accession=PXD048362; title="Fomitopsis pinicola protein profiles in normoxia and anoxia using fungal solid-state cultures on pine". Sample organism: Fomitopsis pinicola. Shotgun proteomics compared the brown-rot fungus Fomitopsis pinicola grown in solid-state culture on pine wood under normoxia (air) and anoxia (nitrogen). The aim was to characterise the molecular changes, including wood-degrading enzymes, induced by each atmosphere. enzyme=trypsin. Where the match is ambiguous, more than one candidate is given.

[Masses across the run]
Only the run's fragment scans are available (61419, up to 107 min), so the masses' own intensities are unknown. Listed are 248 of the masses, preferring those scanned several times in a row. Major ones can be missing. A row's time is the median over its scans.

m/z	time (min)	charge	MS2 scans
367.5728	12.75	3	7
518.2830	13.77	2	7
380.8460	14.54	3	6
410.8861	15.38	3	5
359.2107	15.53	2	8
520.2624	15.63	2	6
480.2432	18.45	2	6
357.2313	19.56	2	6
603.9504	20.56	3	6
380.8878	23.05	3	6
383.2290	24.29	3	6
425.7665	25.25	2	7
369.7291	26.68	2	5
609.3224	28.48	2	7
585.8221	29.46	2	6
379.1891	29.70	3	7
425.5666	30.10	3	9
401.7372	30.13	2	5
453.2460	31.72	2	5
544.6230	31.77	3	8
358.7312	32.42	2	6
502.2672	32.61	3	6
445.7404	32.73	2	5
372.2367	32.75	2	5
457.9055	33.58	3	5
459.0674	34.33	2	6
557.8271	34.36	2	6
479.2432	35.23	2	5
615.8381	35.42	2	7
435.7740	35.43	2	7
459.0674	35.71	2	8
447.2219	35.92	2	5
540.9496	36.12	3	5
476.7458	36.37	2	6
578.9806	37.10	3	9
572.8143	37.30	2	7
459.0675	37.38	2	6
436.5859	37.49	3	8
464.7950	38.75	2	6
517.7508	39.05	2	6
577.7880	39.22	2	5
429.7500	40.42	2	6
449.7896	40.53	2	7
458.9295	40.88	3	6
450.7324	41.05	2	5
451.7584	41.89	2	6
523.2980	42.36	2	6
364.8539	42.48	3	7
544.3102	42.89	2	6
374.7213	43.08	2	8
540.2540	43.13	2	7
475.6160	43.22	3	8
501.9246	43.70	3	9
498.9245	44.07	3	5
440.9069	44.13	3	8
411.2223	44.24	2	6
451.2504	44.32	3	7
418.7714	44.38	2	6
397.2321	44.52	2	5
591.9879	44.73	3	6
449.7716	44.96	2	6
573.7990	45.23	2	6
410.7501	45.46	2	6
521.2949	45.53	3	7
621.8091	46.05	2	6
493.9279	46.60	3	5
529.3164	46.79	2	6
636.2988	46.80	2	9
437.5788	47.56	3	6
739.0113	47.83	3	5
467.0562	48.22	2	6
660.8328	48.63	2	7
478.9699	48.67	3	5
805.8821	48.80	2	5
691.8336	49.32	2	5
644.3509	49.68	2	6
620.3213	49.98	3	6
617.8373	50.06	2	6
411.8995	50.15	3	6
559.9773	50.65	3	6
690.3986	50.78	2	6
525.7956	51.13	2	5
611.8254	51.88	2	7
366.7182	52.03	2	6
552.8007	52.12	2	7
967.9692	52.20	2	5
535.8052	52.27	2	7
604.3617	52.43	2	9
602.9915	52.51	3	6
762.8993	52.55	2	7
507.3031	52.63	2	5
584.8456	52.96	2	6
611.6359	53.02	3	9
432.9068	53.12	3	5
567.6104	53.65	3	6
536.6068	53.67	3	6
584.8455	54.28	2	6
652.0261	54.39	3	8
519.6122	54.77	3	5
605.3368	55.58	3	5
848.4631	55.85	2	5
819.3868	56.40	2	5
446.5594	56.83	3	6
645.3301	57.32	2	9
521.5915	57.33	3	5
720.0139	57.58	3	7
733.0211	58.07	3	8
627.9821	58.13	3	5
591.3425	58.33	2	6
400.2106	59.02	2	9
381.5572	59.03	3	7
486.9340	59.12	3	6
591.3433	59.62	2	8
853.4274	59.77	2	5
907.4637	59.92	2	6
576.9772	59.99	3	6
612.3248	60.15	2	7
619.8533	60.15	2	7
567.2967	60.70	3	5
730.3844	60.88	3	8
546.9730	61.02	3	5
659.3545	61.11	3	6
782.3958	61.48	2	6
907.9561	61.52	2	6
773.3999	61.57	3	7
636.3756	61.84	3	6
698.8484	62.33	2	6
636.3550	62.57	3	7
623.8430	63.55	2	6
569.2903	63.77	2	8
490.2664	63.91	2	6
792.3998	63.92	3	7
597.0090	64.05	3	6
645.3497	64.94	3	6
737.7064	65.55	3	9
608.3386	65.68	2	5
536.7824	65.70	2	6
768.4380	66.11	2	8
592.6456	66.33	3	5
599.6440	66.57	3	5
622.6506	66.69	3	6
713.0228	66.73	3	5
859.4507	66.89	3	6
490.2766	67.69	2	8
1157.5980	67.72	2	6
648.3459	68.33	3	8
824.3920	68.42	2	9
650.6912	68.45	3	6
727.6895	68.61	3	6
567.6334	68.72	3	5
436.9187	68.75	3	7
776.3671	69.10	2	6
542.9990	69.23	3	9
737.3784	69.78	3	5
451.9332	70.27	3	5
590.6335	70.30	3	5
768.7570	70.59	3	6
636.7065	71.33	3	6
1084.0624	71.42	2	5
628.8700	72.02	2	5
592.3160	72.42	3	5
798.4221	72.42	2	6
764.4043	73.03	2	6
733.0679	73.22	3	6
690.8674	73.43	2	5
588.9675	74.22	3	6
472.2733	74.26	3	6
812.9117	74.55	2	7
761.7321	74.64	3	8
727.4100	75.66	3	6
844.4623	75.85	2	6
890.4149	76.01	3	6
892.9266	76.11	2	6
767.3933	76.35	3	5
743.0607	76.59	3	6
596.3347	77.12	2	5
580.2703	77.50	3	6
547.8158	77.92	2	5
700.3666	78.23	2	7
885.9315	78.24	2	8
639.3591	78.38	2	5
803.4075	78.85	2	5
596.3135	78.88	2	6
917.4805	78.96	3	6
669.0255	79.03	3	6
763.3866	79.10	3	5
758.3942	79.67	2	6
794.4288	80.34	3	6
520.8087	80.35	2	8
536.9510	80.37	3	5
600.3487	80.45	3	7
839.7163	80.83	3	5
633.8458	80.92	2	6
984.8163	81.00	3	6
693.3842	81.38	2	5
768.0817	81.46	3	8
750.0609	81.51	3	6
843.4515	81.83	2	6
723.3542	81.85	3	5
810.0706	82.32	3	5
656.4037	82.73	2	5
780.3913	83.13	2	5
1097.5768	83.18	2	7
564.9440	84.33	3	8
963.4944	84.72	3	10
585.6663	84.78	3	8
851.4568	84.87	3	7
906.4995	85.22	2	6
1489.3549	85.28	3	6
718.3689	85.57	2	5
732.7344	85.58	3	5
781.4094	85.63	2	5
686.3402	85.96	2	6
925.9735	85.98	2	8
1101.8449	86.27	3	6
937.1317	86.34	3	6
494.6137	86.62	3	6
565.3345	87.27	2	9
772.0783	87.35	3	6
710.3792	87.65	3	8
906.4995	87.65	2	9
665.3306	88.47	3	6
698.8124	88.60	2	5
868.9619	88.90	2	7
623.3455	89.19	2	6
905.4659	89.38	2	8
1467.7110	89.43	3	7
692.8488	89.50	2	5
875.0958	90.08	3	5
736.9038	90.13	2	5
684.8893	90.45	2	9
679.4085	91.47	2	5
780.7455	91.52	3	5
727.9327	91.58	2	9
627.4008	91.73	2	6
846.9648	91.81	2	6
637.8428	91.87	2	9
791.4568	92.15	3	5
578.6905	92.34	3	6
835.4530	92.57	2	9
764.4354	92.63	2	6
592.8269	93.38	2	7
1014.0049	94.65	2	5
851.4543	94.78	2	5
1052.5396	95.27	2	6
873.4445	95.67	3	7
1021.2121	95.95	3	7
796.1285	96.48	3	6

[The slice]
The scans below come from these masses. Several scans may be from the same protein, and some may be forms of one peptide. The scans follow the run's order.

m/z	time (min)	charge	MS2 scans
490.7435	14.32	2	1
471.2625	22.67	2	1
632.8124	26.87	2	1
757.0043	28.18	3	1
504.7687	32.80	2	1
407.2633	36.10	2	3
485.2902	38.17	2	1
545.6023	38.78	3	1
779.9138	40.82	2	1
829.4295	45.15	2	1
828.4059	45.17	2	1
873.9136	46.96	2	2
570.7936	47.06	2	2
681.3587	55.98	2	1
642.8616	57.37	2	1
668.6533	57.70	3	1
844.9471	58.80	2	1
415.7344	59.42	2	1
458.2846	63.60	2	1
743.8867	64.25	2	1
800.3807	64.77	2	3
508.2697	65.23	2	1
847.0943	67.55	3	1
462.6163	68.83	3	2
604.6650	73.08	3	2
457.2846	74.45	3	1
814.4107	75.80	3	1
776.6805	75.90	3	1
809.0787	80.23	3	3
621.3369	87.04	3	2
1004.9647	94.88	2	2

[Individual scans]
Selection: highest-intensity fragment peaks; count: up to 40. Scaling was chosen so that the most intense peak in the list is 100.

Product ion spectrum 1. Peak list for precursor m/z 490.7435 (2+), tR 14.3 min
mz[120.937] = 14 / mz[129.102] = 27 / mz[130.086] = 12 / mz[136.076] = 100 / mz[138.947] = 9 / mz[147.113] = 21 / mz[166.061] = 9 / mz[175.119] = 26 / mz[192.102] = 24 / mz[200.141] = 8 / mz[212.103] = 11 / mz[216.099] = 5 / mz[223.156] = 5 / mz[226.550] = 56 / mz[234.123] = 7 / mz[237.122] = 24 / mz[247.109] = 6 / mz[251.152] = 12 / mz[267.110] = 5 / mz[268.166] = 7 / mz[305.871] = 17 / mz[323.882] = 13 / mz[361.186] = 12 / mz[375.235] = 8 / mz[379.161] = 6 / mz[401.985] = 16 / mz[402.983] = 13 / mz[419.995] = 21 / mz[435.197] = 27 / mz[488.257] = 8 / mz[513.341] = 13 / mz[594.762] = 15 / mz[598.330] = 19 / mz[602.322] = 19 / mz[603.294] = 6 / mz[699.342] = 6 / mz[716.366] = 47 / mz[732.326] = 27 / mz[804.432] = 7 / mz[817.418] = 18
Match: YTNIQGER
Conf.: 99%
Fragment assignments: 136.08 is imm(Y), 716.37 is y6, 175.12 is y1, 237.12 is a2, 602.32 is y5, 817.42 is y7, 361.19 is y3, 247.11 is b2-H2O, 699.34 is y6-NH3, 379.16 is b3

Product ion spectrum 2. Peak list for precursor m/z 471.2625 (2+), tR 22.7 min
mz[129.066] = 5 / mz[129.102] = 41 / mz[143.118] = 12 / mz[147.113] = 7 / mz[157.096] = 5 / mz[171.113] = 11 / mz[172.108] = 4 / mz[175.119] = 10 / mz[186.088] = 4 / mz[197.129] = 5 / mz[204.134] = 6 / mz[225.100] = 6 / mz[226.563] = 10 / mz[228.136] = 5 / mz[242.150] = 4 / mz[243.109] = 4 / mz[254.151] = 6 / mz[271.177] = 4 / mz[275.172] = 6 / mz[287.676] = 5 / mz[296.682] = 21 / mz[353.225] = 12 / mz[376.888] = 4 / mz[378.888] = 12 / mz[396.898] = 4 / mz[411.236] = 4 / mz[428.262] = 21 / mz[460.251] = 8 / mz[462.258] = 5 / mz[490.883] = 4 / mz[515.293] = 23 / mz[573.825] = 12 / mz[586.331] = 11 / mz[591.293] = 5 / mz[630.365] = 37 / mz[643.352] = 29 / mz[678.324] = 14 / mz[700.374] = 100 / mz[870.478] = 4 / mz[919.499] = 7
Match: AGLGGASPVGR
Conf.: 99%
Fragment assignments: 700.37 is y8, 129.10 is VG-CO internal, 643.35 is y7, 515.29 is y5, 428.26 is y4, 143.12 is GL-CO internal, 586.33 is y6, 171.11 is GL internal, 175.12 is y1, 254.15 is PVG internal, 129.07 is b2, 157.10 is VG internal, 462.26 is p-H2O++, 228.14 is GLG internal, 197.13 is PV internal, 186.09 is GGA internal, 411.24 is y4-NH3, 242.15 is b3, 870.48 is y10
Apparently also in the isolation window: HSKPGLLSMANAGK, charge 3, m/z 470.92; its peaks: 147.11 is y1, 204.13 is y2, 225.10 is b2, 275.17 is y3, 460.25 is y5, 591.29 is y6, 678.32 is y7

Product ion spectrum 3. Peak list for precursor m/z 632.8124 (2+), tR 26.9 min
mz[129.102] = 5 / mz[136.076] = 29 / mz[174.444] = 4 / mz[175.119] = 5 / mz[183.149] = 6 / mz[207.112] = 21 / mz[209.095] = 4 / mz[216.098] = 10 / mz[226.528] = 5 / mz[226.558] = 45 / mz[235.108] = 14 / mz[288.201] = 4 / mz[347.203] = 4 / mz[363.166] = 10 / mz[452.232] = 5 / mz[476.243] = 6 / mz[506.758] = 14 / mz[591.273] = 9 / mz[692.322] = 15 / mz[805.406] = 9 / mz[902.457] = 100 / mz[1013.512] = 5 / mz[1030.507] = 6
Match: YAQPLTDETAR
Conf.: 99%
Fragment assignments: 902.46 is y8, 136.08 is imm(Y), 207.11 is a2, 692.32 is y6, 506.76 is y9-H2O++, 235.11 is b2, 363.17 is b3, 591.27 is y5, 805.41 is y7, 1030.51 is y9, 476.24 is y4, 175.12 is y1, 347.20 is y3

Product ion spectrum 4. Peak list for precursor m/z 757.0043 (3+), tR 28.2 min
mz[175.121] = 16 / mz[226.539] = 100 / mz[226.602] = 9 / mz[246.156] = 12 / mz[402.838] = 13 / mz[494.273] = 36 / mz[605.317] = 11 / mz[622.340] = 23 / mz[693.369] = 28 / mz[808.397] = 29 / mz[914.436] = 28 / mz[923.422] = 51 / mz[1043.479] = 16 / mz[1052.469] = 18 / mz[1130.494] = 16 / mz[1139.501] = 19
Match: AGTNIRGEDESSEDDAQTFAR
Conf.: 99%
Fragment assignments: 923.42 is y8, 494.27 is y4, 808.40 is y7, 693.37 is y6, 914.44 is b9, 1139.50 is y10, 1052.47 is y9, 175.12 is y1, 1043.48 is b10, 246.16 is y2

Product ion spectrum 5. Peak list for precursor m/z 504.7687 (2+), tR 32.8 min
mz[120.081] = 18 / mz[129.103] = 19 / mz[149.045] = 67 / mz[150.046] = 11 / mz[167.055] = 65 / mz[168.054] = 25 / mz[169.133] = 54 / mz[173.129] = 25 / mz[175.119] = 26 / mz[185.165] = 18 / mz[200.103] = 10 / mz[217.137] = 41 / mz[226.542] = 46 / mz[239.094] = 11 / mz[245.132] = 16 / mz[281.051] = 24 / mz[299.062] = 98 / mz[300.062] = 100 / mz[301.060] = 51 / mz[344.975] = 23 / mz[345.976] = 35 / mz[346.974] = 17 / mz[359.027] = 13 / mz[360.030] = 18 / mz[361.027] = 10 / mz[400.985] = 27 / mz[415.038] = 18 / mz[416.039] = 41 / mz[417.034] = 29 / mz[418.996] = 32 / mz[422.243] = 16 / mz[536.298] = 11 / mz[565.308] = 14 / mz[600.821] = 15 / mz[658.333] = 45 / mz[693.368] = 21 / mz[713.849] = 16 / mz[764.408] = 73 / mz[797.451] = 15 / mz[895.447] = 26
Match: LMAQNIYR
Conf.: 99%
Fragment assignments: 764.41 is y6, 217.14 is a2, 895.45 is y7, 175.12 is y1, 693.37 is y5, 245.13 is b2, 565.31 is y4

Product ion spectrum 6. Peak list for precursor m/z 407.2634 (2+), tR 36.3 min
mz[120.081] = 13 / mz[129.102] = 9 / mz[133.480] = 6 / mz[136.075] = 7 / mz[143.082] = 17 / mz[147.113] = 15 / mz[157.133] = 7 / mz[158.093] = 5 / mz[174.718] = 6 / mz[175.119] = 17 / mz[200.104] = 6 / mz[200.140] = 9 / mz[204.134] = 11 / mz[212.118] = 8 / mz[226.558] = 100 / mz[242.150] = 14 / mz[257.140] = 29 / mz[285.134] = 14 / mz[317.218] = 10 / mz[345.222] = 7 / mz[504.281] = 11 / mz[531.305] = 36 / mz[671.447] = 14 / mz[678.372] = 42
Match: AAGAILLGK
Conf.: 70%
Also possible: AAGALLLGK, probability 10%; AAGAIILGK, probability 10%
The sequence fits with Ile and with Leu.
Fragment assignments under the best match: 143.08 is b2, 147.11 is y1, 671.45 is y7, 204.13 is y2, 317.22 is y3, 129.10 is y1-H2O, 200.10 is b3

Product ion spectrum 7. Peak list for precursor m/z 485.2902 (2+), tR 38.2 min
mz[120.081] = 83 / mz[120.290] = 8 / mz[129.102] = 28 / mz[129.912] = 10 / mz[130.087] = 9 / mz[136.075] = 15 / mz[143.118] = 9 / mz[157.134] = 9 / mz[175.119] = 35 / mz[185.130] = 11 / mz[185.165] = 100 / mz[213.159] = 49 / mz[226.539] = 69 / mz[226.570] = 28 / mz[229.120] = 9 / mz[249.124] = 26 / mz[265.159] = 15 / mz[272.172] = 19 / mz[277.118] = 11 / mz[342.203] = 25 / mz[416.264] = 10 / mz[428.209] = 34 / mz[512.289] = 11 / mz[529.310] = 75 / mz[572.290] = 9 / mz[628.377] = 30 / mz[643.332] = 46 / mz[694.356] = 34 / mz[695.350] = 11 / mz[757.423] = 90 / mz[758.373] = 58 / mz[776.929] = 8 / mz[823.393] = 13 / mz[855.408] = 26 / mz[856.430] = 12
Match: LVEVPTGVR
Conf.: 75%
Also possible: something else, probability 25%
Fragment assignments: 185.17 is a2, 757.42 is y7, 529.31 is y5, 213.16 is b2, 175.12 is y1, 628.38 is y6, 342.20 is b3, 265.16 is y5++, 512.29 is y5-NH3, 229.12 is VE internal

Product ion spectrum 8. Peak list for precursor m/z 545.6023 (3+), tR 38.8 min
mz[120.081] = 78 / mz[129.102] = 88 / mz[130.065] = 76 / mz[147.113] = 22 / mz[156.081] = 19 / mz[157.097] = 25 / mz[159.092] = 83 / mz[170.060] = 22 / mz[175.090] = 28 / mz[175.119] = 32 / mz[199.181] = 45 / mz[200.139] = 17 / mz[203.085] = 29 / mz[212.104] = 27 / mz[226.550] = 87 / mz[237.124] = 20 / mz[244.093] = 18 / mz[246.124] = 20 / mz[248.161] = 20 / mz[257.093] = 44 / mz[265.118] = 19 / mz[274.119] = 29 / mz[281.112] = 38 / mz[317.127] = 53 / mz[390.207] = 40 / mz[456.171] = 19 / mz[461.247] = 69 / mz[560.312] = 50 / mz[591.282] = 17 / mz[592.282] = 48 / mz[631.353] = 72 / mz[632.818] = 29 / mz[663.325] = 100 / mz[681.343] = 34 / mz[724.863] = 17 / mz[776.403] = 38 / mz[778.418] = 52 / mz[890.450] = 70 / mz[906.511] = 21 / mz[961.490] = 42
Match: WSPNEDKFAVASGAR
Conf.: 99%
Fragment assignments: 159.09 is imm(W), 120.08 is imm(F), 631.35 is y7, 461.25 is y5, 778.42 is y8, 560.31 is y6, 390.21 is y4, 681.34 is y13++, 175.12 is y1, 632.82 is y12++, 274.12 is b2, 906.51 is y9, 246.12 is a2, 456.17 is PNED internal, 724.86 is y14++

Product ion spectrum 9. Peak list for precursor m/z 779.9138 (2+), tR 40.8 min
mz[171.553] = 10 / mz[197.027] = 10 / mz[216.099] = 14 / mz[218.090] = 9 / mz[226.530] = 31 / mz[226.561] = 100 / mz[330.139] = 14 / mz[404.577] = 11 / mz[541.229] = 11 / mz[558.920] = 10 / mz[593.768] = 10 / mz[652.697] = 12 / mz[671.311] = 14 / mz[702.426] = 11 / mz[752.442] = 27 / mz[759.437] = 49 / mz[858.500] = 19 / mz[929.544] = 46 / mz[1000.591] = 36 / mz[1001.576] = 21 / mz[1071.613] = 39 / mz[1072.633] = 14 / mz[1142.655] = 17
Match: SGANSAAAAVGGAGVTGLK
Conf.: 99%
Fragment assignments: 759.44 is y9, 929.54 is y11, 1071.61 is y13, 1000.59 is y12, 858.50 is y10, 1142.66 is y14, 216.10 is b3, 330.14 is b4, 702.43 is y8, 541.23 is b7-H2O

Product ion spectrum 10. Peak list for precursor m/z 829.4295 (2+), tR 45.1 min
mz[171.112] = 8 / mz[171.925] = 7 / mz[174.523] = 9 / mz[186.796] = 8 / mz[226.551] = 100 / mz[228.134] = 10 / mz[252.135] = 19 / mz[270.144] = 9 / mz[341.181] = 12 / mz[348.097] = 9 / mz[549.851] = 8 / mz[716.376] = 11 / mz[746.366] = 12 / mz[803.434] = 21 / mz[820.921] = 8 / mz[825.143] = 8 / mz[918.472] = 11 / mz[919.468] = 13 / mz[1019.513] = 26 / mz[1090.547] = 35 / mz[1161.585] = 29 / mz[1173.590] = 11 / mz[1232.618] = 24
Match: LNPTAAATDSVNLQSR
Conf.: 90%
Fragment assignments: 1090.55 is y10, 1161.59 is y11, 1019.51 is y9, 1232.62 is y12, 803.43 is y7, 252.14 is PTA-H2O internal, 919.47 is y8 isotope, 341.18 is PTAA internal, 918.47 is y8, 228.13 is b2, 270.14 is PTA internal, 820.92 is p-NH3++

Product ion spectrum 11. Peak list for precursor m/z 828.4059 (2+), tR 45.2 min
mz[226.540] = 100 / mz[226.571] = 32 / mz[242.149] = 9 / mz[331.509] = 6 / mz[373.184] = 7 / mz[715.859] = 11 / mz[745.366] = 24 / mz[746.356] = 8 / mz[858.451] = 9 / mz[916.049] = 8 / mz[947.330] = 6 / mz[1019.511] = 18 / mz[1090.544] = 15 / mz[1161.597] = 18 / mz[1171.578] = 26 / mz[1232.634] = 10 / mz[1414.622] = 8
Match: IQENPSEIPTGSMPR
Conf.: 90%
Fragment assignments: 1171.58 is y11, 745.37 is y7, 858.45 is y8, 242.15 is b2, 373.18 is y7++

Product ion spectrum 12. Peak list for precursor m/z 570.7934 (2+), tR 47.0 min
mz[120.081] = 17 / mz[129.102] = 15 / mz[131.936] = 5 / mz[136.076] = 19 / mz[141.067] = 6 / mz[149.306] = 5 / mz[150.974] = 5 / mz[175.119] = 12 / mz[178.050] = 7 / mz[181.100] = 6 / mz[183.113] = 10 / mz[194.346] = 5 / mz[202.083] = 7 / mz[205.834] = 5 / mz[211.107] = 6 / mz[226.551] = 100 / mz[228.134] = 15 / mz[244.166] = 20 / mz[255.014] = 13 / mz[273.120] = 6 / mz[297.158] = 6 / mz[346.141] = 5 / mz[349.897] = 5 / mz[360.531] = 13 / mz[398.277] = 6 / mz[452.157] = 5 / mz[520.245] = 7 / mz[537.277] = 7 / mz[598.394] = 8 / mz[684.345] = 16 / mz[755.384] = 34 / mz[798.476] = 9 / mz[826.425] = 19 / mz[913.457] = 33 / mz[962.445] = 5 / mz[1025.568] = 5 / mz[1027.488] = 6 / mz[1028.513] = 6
Match: LNSAAFNTFR
Conf.: 99%
Fragment assignments: 755.38 is y6, 913.46 is y8, 826.43 is y7, 120.08 is imm(F), 684.35 is y5, 228.13 is b2, 175.12 is y1, 537.28 is y4, 520.25 is y4-NH3, 273.12 is NSA internal, 1027.49 is y9, 297.16 is b3-H2O, 211.11 is b2-NH3

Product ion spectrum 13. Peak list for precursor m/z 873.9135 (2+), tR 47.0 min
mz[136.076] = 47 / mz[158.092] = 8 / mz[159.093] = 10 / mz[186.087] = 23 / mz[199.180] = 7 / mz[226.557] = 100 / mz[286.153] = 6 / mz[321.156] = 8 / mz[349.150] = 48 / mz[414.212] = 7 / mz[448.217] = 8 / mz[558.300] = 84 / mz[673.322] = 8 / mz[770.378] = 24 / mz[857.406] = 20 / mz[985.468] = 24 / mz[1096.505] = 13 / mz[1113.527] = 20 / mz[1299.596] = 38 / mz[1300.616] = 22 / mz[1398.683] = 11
Match: NAYVWQQSPDPQTGR
Conf.: 99%
Fragment assignments: 558.30 is y5, 349.15 is b3, 136.08 is imm(Y), 1299.60 is y11, 770.38 is y7, 985.47 is y9, 186.09 is b2, 1113.53 is y10, 857.41 is y8, 1096.51 is y10-NH3, 1398.68 is y12, 159.09 is imm(W), 321.16 is a3, 673.32 is y6, 158.09 is a2, 448.22 is b4, 414.21 is VWQ internal, 286.15 is VW internal

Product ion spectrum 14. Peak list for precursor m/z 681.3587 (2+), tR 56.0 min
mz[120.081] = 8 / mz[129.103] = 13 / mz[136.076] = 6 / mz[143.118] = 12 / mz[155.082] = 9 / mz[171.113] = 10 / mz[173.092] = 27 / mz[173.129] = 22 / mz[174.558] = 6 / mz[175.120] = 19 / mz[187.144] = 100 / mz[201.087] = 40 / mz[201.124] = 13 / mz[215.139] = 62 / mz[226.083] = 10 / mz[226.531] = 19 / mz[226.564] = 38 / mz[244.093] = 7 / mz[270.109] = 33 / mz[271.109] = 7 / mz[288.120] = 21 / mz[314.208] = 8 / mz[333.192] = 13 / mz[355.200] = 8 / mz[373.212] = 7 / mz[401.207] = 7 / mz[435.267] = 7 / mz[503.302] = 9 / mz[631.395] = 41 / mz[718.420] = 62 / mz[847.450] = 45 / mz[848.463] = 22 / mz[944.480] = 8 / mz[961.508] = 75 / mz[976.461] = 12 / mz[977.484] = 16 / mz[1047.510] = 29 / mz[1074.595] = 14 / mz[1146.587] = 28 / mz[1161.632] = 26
Match: AESLNESPVFIR
Conf.: 99%
Fragment assignments: 961.51 is y8, 718.42 is y6, 631.40 is y5, 201.09 is b2, 270.11 is b3-H2O, 173.09 is a2, 1161.63 is y10, 173.13 is SL-CO internal, 288.12 is b3, 175.12 is y1, 1074.60 is y9, 201.12 is SL internal, 226.08 is NE-H2O internal, 944.48 is y8-NH3, 120.08 is imm(F), 244.09 is NE internal, 373.21 is a4, 435.27 is y3, 401.21 is b4

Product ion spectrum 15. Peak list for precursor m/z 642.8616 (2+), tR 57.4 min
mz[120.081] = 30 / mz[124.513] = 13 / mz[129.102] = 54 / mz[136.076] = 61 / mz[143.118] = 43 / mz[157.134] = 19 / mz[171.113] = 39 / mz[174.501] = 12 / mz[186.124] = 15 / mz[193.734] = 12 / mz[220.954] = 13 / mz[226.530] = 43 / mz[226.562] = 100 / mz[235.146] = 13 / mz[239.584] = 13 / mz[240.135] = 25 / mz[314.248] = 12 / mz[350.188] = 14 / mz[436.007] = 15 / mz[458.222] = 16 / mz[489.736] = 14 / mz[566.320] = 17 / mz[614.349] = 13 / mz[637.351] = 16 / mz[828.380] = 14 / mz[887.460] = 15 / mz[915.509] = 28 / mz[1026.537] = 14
Match: AVAQGDILEAVAK
Conf.: 60%
Also possible: something else, probability 40%
Fragment assignments: 129.10 is y1-H2O, 143.12 is a2, 171.11 is b2, 915.51 is y9, 1026.54 is y10-NH3

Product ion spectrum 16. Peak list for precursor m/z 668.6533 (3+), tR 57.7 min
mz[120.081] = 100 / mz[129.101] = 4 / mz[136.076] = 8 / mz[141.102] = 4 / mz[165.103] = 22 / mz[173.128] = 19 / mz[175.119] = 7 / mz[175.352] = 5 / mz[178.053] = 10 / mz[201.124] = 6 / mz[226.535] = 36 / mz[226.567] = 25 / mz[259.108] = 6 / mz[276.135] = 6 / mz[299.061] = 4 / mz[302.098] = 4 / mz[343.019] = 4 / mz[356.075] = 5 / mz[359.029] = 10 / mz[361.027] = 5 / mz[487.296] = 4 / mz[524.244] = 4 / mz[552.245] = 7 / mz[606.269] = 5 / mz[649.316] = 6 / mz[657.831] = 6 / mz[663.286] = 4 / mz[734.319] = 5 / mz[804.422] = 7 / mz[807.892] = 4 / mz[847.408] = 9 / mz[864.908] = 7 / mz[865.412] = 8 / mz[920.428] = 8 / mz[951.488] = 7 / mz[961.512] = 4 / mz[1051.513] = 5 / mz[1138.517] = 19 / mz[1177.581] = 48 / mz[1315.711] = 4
Match: FQDDAIHPEFSTEALQR
Conf.: 90%
Fragment assignments: 120.08 is imm(F), 1177.58 is y10, 920.43 is y16-NH3++, 865.41 is y15++ isotope, 804.42 is y7, 951.49 is y8, 864.91 is y15++, 175.12 is y1, 276.14 is b2, 649.32 is y11-NH3++, 657.83 is y11++, 259.11 is b2-NH3, 487.30 is y4, 302.10 is DDA internal

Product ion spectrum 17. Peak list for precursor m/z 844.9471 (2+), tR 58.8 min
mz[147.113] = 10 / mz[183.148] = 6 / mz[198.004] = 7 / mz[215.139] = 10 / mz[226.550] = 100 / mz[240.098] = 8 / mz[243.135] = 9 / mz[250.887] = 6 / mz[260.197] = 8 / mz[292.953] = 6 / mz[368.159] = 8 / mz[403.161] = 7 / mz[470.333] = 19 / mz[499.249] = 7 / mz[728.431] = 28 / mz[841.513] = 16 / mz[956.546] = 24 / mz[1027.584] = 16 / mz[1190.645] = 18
Match: IEQQYADIGGGSPILK
Conf.: 99%
Fragment assignments: 728.43 is y8, 956.55 is y10, 470.33 is y4, 1190.65 is y12, 1027.58 is y11, 841.51 is y9, 147.11 is y1, 215.14 is a2, 243.14 is b2, 260.20 is y2, 499.25 is b4

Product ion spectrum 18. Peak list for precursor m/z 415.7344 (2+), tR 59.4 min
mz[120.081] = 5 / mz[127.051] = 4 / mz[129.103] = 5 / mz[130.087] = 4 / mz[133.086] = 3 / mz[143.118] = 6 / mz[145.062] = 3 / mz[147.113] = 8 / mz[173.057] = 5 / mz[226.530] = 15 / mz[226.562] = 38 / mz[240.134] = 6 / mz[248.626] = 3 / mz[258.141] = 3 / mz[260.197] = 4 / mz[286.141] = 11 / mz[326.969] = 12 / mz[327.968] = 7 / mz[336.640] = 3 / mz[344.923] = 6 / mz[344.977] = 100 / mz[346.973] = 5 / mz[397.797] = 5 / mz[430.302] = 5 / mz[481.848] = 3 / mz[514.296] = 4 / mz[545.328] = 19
Match: DGIDGLLK
Conf.: 99%
Fragment assignments: 545.33 is y5, 286.14 is b3, 147.11 is y1, 430.30 is y4, 173.06 is b2, 129.10 is y1-H2O, 260.20 is y2, 130.09 is y1-NH3, 145.06 is a2, 258.14 is a3

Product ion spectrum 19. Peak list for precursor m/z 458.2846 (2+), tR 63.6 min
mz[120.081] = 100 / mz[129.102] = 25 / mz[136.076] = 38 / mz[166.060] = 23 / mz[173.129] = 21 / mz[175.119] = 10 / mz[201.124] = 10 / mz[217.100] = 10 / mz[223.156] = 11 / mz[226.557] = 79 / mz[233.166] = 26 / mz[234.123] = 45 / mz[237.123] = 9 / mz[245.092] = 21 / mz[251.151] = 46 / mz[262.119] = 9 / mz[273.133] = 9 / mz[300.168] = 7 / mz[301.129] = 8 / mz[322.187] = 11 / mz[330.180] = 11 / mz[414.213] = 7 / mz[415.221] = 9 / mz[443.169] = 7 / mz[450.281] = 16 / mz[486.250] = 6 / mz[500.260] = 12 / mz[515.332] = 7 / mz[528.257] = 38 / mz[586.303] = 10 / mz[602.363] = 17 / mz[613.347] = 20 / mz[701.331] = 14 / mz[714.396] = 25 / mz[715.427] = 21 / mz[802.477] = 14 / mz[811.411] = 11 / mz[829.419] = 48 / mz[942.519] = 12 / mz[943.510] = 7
Match: LSLSLNLR
Conf.: 70%
Also possible: TVLSVAVAR, probability 15%; something else, probability 15%
Another sequence also explains some of the peaks.
Fragment assignments under the best match: 173.13 is a2, 602.36 is y5, 802.48 is y7, 201.12 is b2, 175.12 is y1, 515.33 is y4

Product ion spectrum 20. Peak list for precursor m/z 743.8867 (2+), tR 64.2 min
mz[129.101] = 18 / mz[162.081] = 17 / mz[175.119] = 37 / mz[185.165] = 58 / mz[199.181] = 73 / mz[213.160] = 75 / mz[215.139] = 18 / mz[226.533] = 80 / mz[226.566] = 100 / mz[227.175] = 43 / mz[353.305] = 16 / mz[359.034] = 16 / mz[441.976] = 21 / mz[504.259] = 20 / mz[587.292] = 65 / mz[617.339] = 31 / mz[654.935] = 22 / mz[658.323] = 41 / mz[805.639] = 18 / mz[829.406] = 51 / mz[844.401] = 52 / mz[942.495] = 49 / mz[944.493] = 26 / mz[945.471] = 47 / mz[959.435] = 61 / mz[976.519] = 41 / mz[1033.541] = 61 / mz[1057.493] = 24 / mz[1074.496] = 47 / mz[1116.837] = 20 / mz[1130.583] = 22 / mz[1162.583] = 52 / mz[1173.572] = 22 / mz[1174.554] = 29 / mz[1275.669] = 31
Match: LITSIDWAPNSNR
Conf.: 99%
Fragment assignments: 199.18 is a2, 587.29 is y5, 959.44 is y8, 844.40 is y7, 227.18 is b2, 658.32 is y6, 175.12 is y1
Apparently also in the isolation window: LVLEGPYVIQSNR, charge 2, m/z 744.41; its peaks: 213.16 is b2, 617.34 is y5, 976.52 is y8, 1033.54 is y9, 1162.58 is y10, 1275.67 is y11

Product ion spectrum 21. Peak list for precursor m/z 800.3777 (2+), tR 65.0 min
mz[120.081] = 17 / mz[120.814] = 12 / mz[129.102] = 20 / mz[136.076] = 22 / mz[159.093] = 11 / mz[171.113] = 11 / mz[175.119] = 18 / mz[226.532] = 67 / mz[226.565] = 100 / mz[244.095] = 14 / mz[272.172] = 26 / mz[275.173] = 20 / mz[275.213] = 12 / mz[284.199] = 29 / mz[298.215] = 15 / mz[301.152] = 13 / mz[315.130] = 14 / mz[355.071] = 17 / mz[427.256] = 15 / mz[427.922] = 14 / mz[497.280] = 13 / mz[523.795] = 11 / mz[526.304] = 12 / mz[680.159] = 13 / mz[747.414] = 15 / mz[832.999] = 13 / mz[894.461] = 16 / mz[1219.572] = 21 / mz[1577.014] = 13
Match: QDAYDLM(ox)TGAFVPR
Conf.: 90%
Fragment assignments: 272.17 is y2, 136.08 is imm(Y), 175.12 is y1, 120.08 is imm(F), 894.46 is y8, 747.41 is y7, 244.10 is b2, 315.13 is b3

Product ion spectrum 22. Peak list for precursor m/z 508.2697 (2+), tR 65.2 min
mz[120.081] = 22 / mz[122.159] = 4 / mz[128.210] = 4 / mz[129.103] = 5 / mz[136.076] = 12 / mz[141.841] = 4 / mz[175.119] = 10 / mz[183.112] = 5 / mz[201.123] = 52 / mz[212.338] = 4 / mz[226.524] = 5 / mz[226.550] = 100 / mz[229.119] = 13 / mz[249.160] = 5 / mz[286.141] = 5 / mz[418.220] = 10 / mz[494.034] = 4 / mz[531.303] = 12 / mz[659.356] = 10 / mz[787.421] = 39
Match: DLGAQLGWR
Conf.: 99%
Fragment assignments: 201.12 is a2, 787.42 is y7, 229.12 is b2, 531.30 is y4, 418.22 is y3, 175.12 is y1, 659.36 is y5, 286.14 is b3

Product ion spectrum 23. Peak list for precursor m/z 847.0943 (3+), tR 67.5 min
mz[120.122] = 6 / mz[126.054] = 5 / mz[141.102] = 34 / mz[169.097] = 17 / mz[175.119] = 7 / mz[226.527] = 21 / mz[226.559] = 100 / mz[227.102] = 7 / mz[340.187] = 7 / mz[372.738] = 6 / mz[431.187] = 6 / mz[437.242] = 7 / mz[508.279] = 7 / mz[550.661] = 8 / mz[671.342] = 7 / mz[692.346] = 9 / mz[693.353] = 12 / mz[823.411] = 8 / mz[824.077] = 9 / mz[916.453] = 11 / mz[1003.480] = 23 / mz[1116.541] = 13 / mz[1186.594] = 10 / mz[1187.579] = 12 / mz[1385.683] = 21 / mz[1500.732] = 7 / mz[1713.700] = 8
Match: APPELYALGQNPTAISSHAFNANR
Conf.: 90%
Fragment assignments: 141.10 is a2, 1003.48 is y9, 1385.68 is y13, 169.10 is b2, 1116.54 is y10, 693.35 is y13++, 1187.58 is y11, 916.45 is y8, 692.35 is y6, 227.10 is PE internal, 508.28 is b5, 671.34 is b6, 340.19 is PEL internal, 437.24 is PPEL internal, 175.12 is y1

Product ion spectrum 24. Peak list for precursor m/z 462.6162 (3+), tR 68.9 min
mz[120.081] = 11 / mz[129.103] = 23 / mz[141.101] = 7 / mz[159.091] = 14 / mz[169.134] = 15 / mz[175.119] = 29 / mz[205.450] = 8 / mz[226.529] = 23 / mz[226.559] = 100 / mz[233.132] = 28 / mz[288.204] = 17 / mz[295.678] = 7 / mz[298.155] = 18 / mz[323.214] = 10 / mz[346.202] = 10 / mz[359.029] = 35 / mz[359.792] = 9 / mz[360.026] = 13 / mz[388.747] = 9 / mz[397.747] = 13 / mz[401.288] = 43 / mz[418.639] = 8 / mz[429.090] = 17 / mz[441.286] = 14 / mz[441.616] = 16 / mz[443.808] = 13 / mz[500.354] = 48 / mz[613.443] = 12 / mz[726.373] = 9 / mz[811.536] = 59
Match: M(ox)IWKPTLVLLR
Conf.: 99%
Fragment assignments: 811.54 is y7, 500.35 is y4, 401.29 is y3, 175.12 is y1, 233.13 is a2, 288.20 is y2, 441.62 is p-CH4SO+++ isotope, 159.09 is imm(W), 441.29 is p-CH4SO+++, 613.44 is y5

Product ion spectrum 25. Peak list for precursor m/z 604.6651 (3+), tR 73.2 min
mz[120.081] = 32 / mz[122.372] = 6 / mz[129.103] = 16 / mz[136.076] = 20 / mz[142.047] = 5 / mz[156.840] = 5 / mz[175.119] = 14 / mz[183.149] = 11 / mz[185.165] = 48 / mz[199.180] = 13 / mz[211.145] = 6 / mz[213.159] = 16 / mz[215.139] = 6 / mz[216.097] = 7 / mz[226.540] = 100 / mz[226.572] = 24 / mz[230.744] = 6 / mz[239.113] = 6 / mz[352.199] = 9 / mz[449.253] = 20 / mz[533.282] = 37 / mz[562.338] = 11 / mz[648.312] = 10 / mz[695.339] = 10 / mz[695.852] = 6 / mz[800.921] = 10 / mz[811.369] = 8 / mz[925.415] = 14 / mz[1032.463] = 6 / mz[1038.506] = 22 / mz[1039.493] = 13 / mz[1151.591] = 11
Match: LVPLTHIINYDGPGFR
Conf.: 99%
Fragment assignments: 185.17 is a2, 533.28 is y5, 120.08 is imm(F), 1038.51 is y9, 449.25 is PLTH internal, 136.08 is imm(Y), 213.16 is b2, 175.12 is y1, 925.42 is y8, 1151.59 is y10, 562.34 is PLTHI internal, 183.15 is PL-CO internal, 648.31 is y6, 695.34 is y12++, 352.20 is LTH internal, 811.37 is y7, 239.11 is TH internal, 211.15 is PL internal, 215.14 is LT internal

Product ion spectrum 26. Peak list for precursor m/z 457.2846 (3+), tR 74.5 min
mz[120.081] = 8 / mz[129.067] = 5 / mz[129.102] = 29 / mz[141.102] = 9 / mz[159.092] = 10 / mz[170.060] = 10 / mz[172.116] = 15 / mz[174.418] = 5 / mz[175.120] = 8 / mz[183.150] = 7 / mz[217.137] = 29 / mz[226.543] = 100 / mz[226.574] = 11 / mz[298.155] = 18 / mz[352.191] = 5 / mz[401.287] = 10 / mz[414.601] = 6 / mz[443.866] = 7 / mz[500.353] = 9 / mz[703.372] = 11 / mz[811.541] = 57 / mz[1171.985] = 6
Compared with scan 24, this peptide measures about 15.99 Da lighter. Shared peaks include that scan's y1, y3, y4 and y7.
Match: MIWKPTLVLLR
Conf.: 90%
Fragment assignments: 811.54 is y7, 217.14 is a2, 159.09 is imm(W), 401.29 is y3, 500.35 is y4, 175.12 is y1

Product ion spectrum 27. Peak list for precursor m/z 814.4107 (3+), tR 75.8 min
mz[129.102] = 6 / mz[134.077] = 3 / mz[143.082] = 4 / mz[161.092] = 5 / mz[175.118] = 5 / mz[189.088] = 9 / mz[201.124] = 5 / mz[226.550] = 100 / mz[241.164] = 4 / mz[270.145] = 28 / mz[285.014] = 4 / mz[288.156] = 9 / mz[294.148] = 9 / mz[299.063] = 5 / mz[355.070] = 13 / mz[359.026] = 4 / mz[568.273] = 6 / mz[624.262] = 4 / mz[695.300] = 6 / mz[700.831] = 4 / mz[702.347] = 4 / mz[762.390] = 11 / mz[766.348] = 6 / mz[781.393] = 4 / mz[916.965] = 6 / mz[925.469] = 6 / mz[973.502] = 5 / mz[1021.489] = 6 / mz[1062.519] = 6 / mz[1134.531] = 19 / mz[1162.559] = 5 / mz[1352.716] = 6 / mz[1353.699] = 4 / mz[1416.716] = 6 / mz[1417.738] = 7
Match: STVLSVDWHPNNVLLAAGSADM(ox)K
Conf.: 90%
Fragment assignments: 270.15 is b3-H2O, 288.16 is b3, 189.09 is b2, 294.15 is y2, 695.30 is y7, 1416.72 is y14, 129.10 is y1-H2O, 1352.72 is y14-CH4SO, 766.35 is y8, 161.09 is a2, 702.35 is y8-CH4SO, 624.26 is y6

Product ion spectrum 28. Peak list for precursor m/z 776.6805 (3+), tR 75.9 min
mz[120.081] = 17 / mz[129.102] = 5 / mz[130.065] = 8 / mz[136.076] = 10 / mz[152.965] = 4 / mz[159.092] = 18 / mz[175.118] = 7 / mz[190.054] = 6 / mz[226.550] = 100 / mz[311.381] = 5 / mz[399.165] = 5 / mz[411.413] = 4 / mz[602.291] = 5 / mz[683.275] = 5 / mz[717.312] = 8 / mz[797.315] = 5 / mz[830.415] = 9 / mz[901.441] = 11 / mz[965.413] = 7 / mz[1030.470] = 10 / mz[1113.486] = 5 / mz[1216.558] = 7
Match: SNDTHQNPAFWEALDYTYR
Conf.: 99%
Fragment assignments: 159.09 is imm(W), 120.08 is imm(F), 901.44 is y7, 136.08 is imm(Y), 1030.47 is y8, 830.42 is y6, 717.31 is y5, 965.41 is b9, 175.12 is y1, 1216.56 is y9, 602.29 is y4, 797.32 is b7, 399.17 is b7++, 683.28 is b6

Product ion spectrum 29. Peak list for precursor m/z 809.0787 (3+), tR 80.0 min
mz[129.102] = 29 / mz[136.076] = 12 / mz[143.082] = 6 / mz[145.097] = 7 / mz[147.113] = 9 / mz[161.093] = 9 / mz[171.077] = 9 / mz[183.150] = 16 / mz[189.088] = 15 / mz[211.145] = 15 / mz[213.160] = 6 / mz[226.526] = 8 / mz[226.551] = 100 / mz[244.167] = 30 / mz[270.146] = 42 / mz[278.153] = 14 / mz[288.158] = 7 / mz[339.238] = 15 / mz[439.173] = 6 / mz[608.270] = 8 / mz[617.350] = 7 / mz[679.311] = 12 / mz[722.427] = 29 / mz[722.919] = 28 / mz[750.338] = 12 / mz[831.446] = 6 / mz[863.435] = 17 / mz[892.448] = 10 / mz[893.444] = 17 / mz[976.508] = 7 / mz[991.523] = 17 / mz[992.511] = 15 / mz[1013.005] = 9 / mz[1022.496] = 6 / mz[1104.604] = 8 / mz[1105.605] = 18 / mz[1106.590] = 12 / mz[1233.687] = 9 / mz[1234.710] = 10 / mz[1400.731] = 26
Relative to scan 27, the neutral mass is about 16.00 Da lighter. Recurring here: that scan's b2 and b3. Shifted by that mass: that scan's y2 to 278.15, y6 to 608.27, y7 to 679.31, y8 to 750.34, y14 to 1400.73.
Match: STVLSVDWHPNNVLLAAGSADMK
Conf.: 99%
Fragment assignments: 270.15 is b3-H2O, 129.10 is y1-H2O, 1400.73 is y14, 863.44 is y9, 189.09 is b2, 278.15 is y2, 679.31 is y7, 750.34 is y8, 161.09 is a2, 171.08 is b2-H2O, 1013.01 is y19++, 147.11 is y1, 608.27 is y6, 288.16 is b3, 976.51 is y10, 439.17 is DWH internal

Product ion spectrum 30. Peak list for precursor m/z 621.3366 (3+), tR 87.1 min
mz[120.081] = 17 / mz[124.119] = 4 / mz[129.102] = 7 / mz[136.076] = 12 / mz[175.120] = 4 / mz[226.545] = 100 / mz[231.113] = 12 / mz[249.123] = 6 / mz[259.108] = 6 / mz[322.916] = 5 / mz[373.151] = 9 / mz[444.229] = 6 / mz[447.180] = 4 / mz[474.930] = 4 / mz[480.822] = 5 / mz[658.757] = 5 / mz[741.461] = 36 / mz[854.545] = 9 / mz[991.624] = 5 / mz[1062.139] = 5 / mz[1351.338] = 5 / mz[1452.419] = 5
Match: EFNVAFYHLPLVSGIR
Conf.: 90%
Fragment assignments: 741.46 is y7, 120.08 is imm(F), 136.08 is imm(Y), 854.55 is y8, 373.15 is b3-H2O, 249.12 is a2, 259.11 is b2-H2O, 991.62 is y9, 175.12 is y1

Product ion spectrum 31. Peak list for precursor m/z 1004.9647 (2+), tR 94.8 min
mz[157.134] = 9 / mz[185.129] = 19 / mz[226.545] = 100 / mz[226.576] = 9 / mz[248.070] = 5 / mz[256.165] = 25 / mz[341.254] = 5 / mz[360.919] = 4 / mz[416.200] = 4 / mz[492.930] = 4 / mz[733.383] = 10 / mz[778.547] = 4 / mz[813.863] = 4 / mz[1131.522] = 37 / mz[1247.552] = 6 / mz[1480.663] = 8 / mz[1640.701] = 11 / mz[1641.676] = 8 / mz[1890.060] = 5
Match: AIAIC(cam)SFDPEGDWWVSR
Conf.: 90%
Fragment assignments: 1131.52 is y9, 256.17 is b3, 185.13 is b2, 1640.70 is y13, 733.38 is y5, 157.13 is a2, 1480.66 is y12, 248.07 is C(cam)S internal

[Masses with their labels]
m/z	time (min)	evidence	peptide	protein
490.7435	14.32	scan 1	YTNIQGER	Ferrochelatase (S8DP44)
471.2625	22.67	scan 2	AGLGGASPVGR	Actin-related protein 2/3 complex subunit (S8EIM7)
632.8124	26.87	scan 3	YAQPLTDETAR	Ferrochelatase (S8DP44)
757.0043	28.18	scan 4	AGTNIRGEDESSEDDAQTFAR	DNA replication licensing factor MCM6 (S8FBV0)
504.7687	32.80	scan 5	LMAQNIYR	SAC domain-containing protein (S8E1N2)
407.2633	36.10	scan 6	AAGAILLGK (I or L uncertain)	Amidase domain-containing protein (S8EG58)
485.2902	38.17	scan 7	LVEVPTGVR (uncertain)	Amidase domain-containing protein (S8EG58), if the peptide is right
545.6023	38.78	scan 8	WSPNEDKFAVASGAR	Actin-related protein 2/3 complex subunit (S8EIM7)
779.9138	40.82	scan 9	SGANSAAAAVGGAGVTGLK	DNA replication licensing factor MCM6 (S8FBV0)
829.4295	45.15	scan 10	LNPTAAATDSVNLQSR	DNA replication licensing factor MCM6 (S8FBV0)
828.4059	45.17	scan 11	IQENPSEIPTGSMPR	DNA replication licensing factor MCM6 (S8FBV0)
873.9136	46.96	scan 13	NAYVWQQSPDPQTGR	Actin-related protein 2/3 complex subunit (S8EIM7)
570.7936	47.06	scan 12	LNSAAFNTFR	Actin-related protein 2/3 complex subunit (S8EIM7)
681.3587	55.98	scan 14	AESLNESPVFIR	Ferrochelatase (S8DP44)
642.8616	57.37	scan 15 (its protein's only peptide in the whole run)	AVAQGDILEAVAK (uncertain)	Poly(A) polymerase (S8E5W4), if the peptide is right (rests on one peptide)
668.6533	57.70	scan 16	FQDDAIHPEFSTEALQR	DNA replication licensing factor MCM6 (S8FBV0)
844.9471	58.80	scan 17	IEQQYADIGGGSPILK	Ferrochelatase (S8DP44)
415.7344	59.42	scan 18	DGIDGLLK	Amidase domain-containing protein (S8EG58)
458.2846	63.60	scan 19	LSLSLNLR (uncertain)	Uncharacterized protein (S8DY15), if the peptide is right
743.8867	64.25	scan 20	LITSIDWAPNSNR	Actin-related protein 2/3 complex subunit (S8EIM7)
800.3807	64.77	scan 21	QDAYDLM(ox)TGAFVPR	SAC domain-containing protein (S8E1N2)
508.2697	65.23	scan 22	DLGAQLGWR	very-long-chain enoyl-CoA reductase (S8G5Y4)
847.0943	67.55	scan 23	APPELYALGQNPTAISSHAFNANR	Actin-related protein 2/3 complex subunit (S8EIM7)
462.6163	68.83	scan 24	M(ox)IWKPTLVLLR	Actin-related protein 2/3 complex subunit (S8EIM7)
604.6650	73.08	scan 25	LVPLTHIINYDGPGFR	SAC domain-containing protein (S8E1N2)
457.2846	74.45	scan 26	MIWKPTLVLLR	Actin-related protein 2/3 complex subunit (S8EIM7)
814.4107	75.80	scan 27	STVLSVDWHPNNVLLAAGSADM(ox)K	Actin-related protein 2/3 complex subunit (S8EIM7)
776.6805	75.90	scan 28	SNDTHQNPAFWEALDYTYR	Amidase domain-containing protein (S8EG58)
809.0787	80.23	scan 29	STVLSVDWHPNNVLLAAGSADMK	Actin-related protein 2/3 complex subunit (S8EIM7)
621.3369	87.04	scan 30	EFNVAFYHLPLVSGIR	DNA replication licensing factor MCM6 (S8FBV0)
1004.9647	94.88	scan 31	AIAIC(cam)SFDPEGDWWVSR	Actin-related protein 2/3 complex subunit (S8EIM7)

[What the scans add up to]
- Scans 1, 3, 14 and 17: 4 peptides of Ferrochelatase (FOMPIDRAFT_81168, S8DP44, Fomitopsis schrenkii). These scans cover residues 47-70, 93-103 and 293-304 of its 353 residues.
- Scans 2, 8, 12, 13, 20, 23, 24, 26, 27, 29 and 31: 9 peptides of Actin-related protein 2/3 complex subunit (FOMPIDRAFT_126100, S8EIM7, Fomitopsis schrenkii). These scans cover residues 2-25, 59-71, 80-105, 115-146, 154-176 and 310-330 of its 411 residues.
- Scans 4, 9, 10, 11, 16 and 30: 6 peptides of DNA replication licensing factor MCM6 (FOMPIDRAFT_149360, S8FBV0, Fomitopsis schrenkii). These scans cover residues 193-224, 308-322, 374-392, 417-437 and 668-684 of its 980 residues.
- Scans 5, 21 and 25: 3 peptides of SAC domain-containing protein (FOMPIDRAFT_1164295, S8E1N2, Fomitopsis schrenkii). These scans cover residues 87-94, 505-518 and 594-609 of its 659 residues.
- Scans 6, 18 and 28: 3 peptides of Amidase domain-containing protein (FOMPIDRAFT_1116650, S8EG58, Fomitopsis schrenkii). These scans cover residues 122-130, 386-404 and 409-416 of its 519 residues. Scan 7 may belong here too.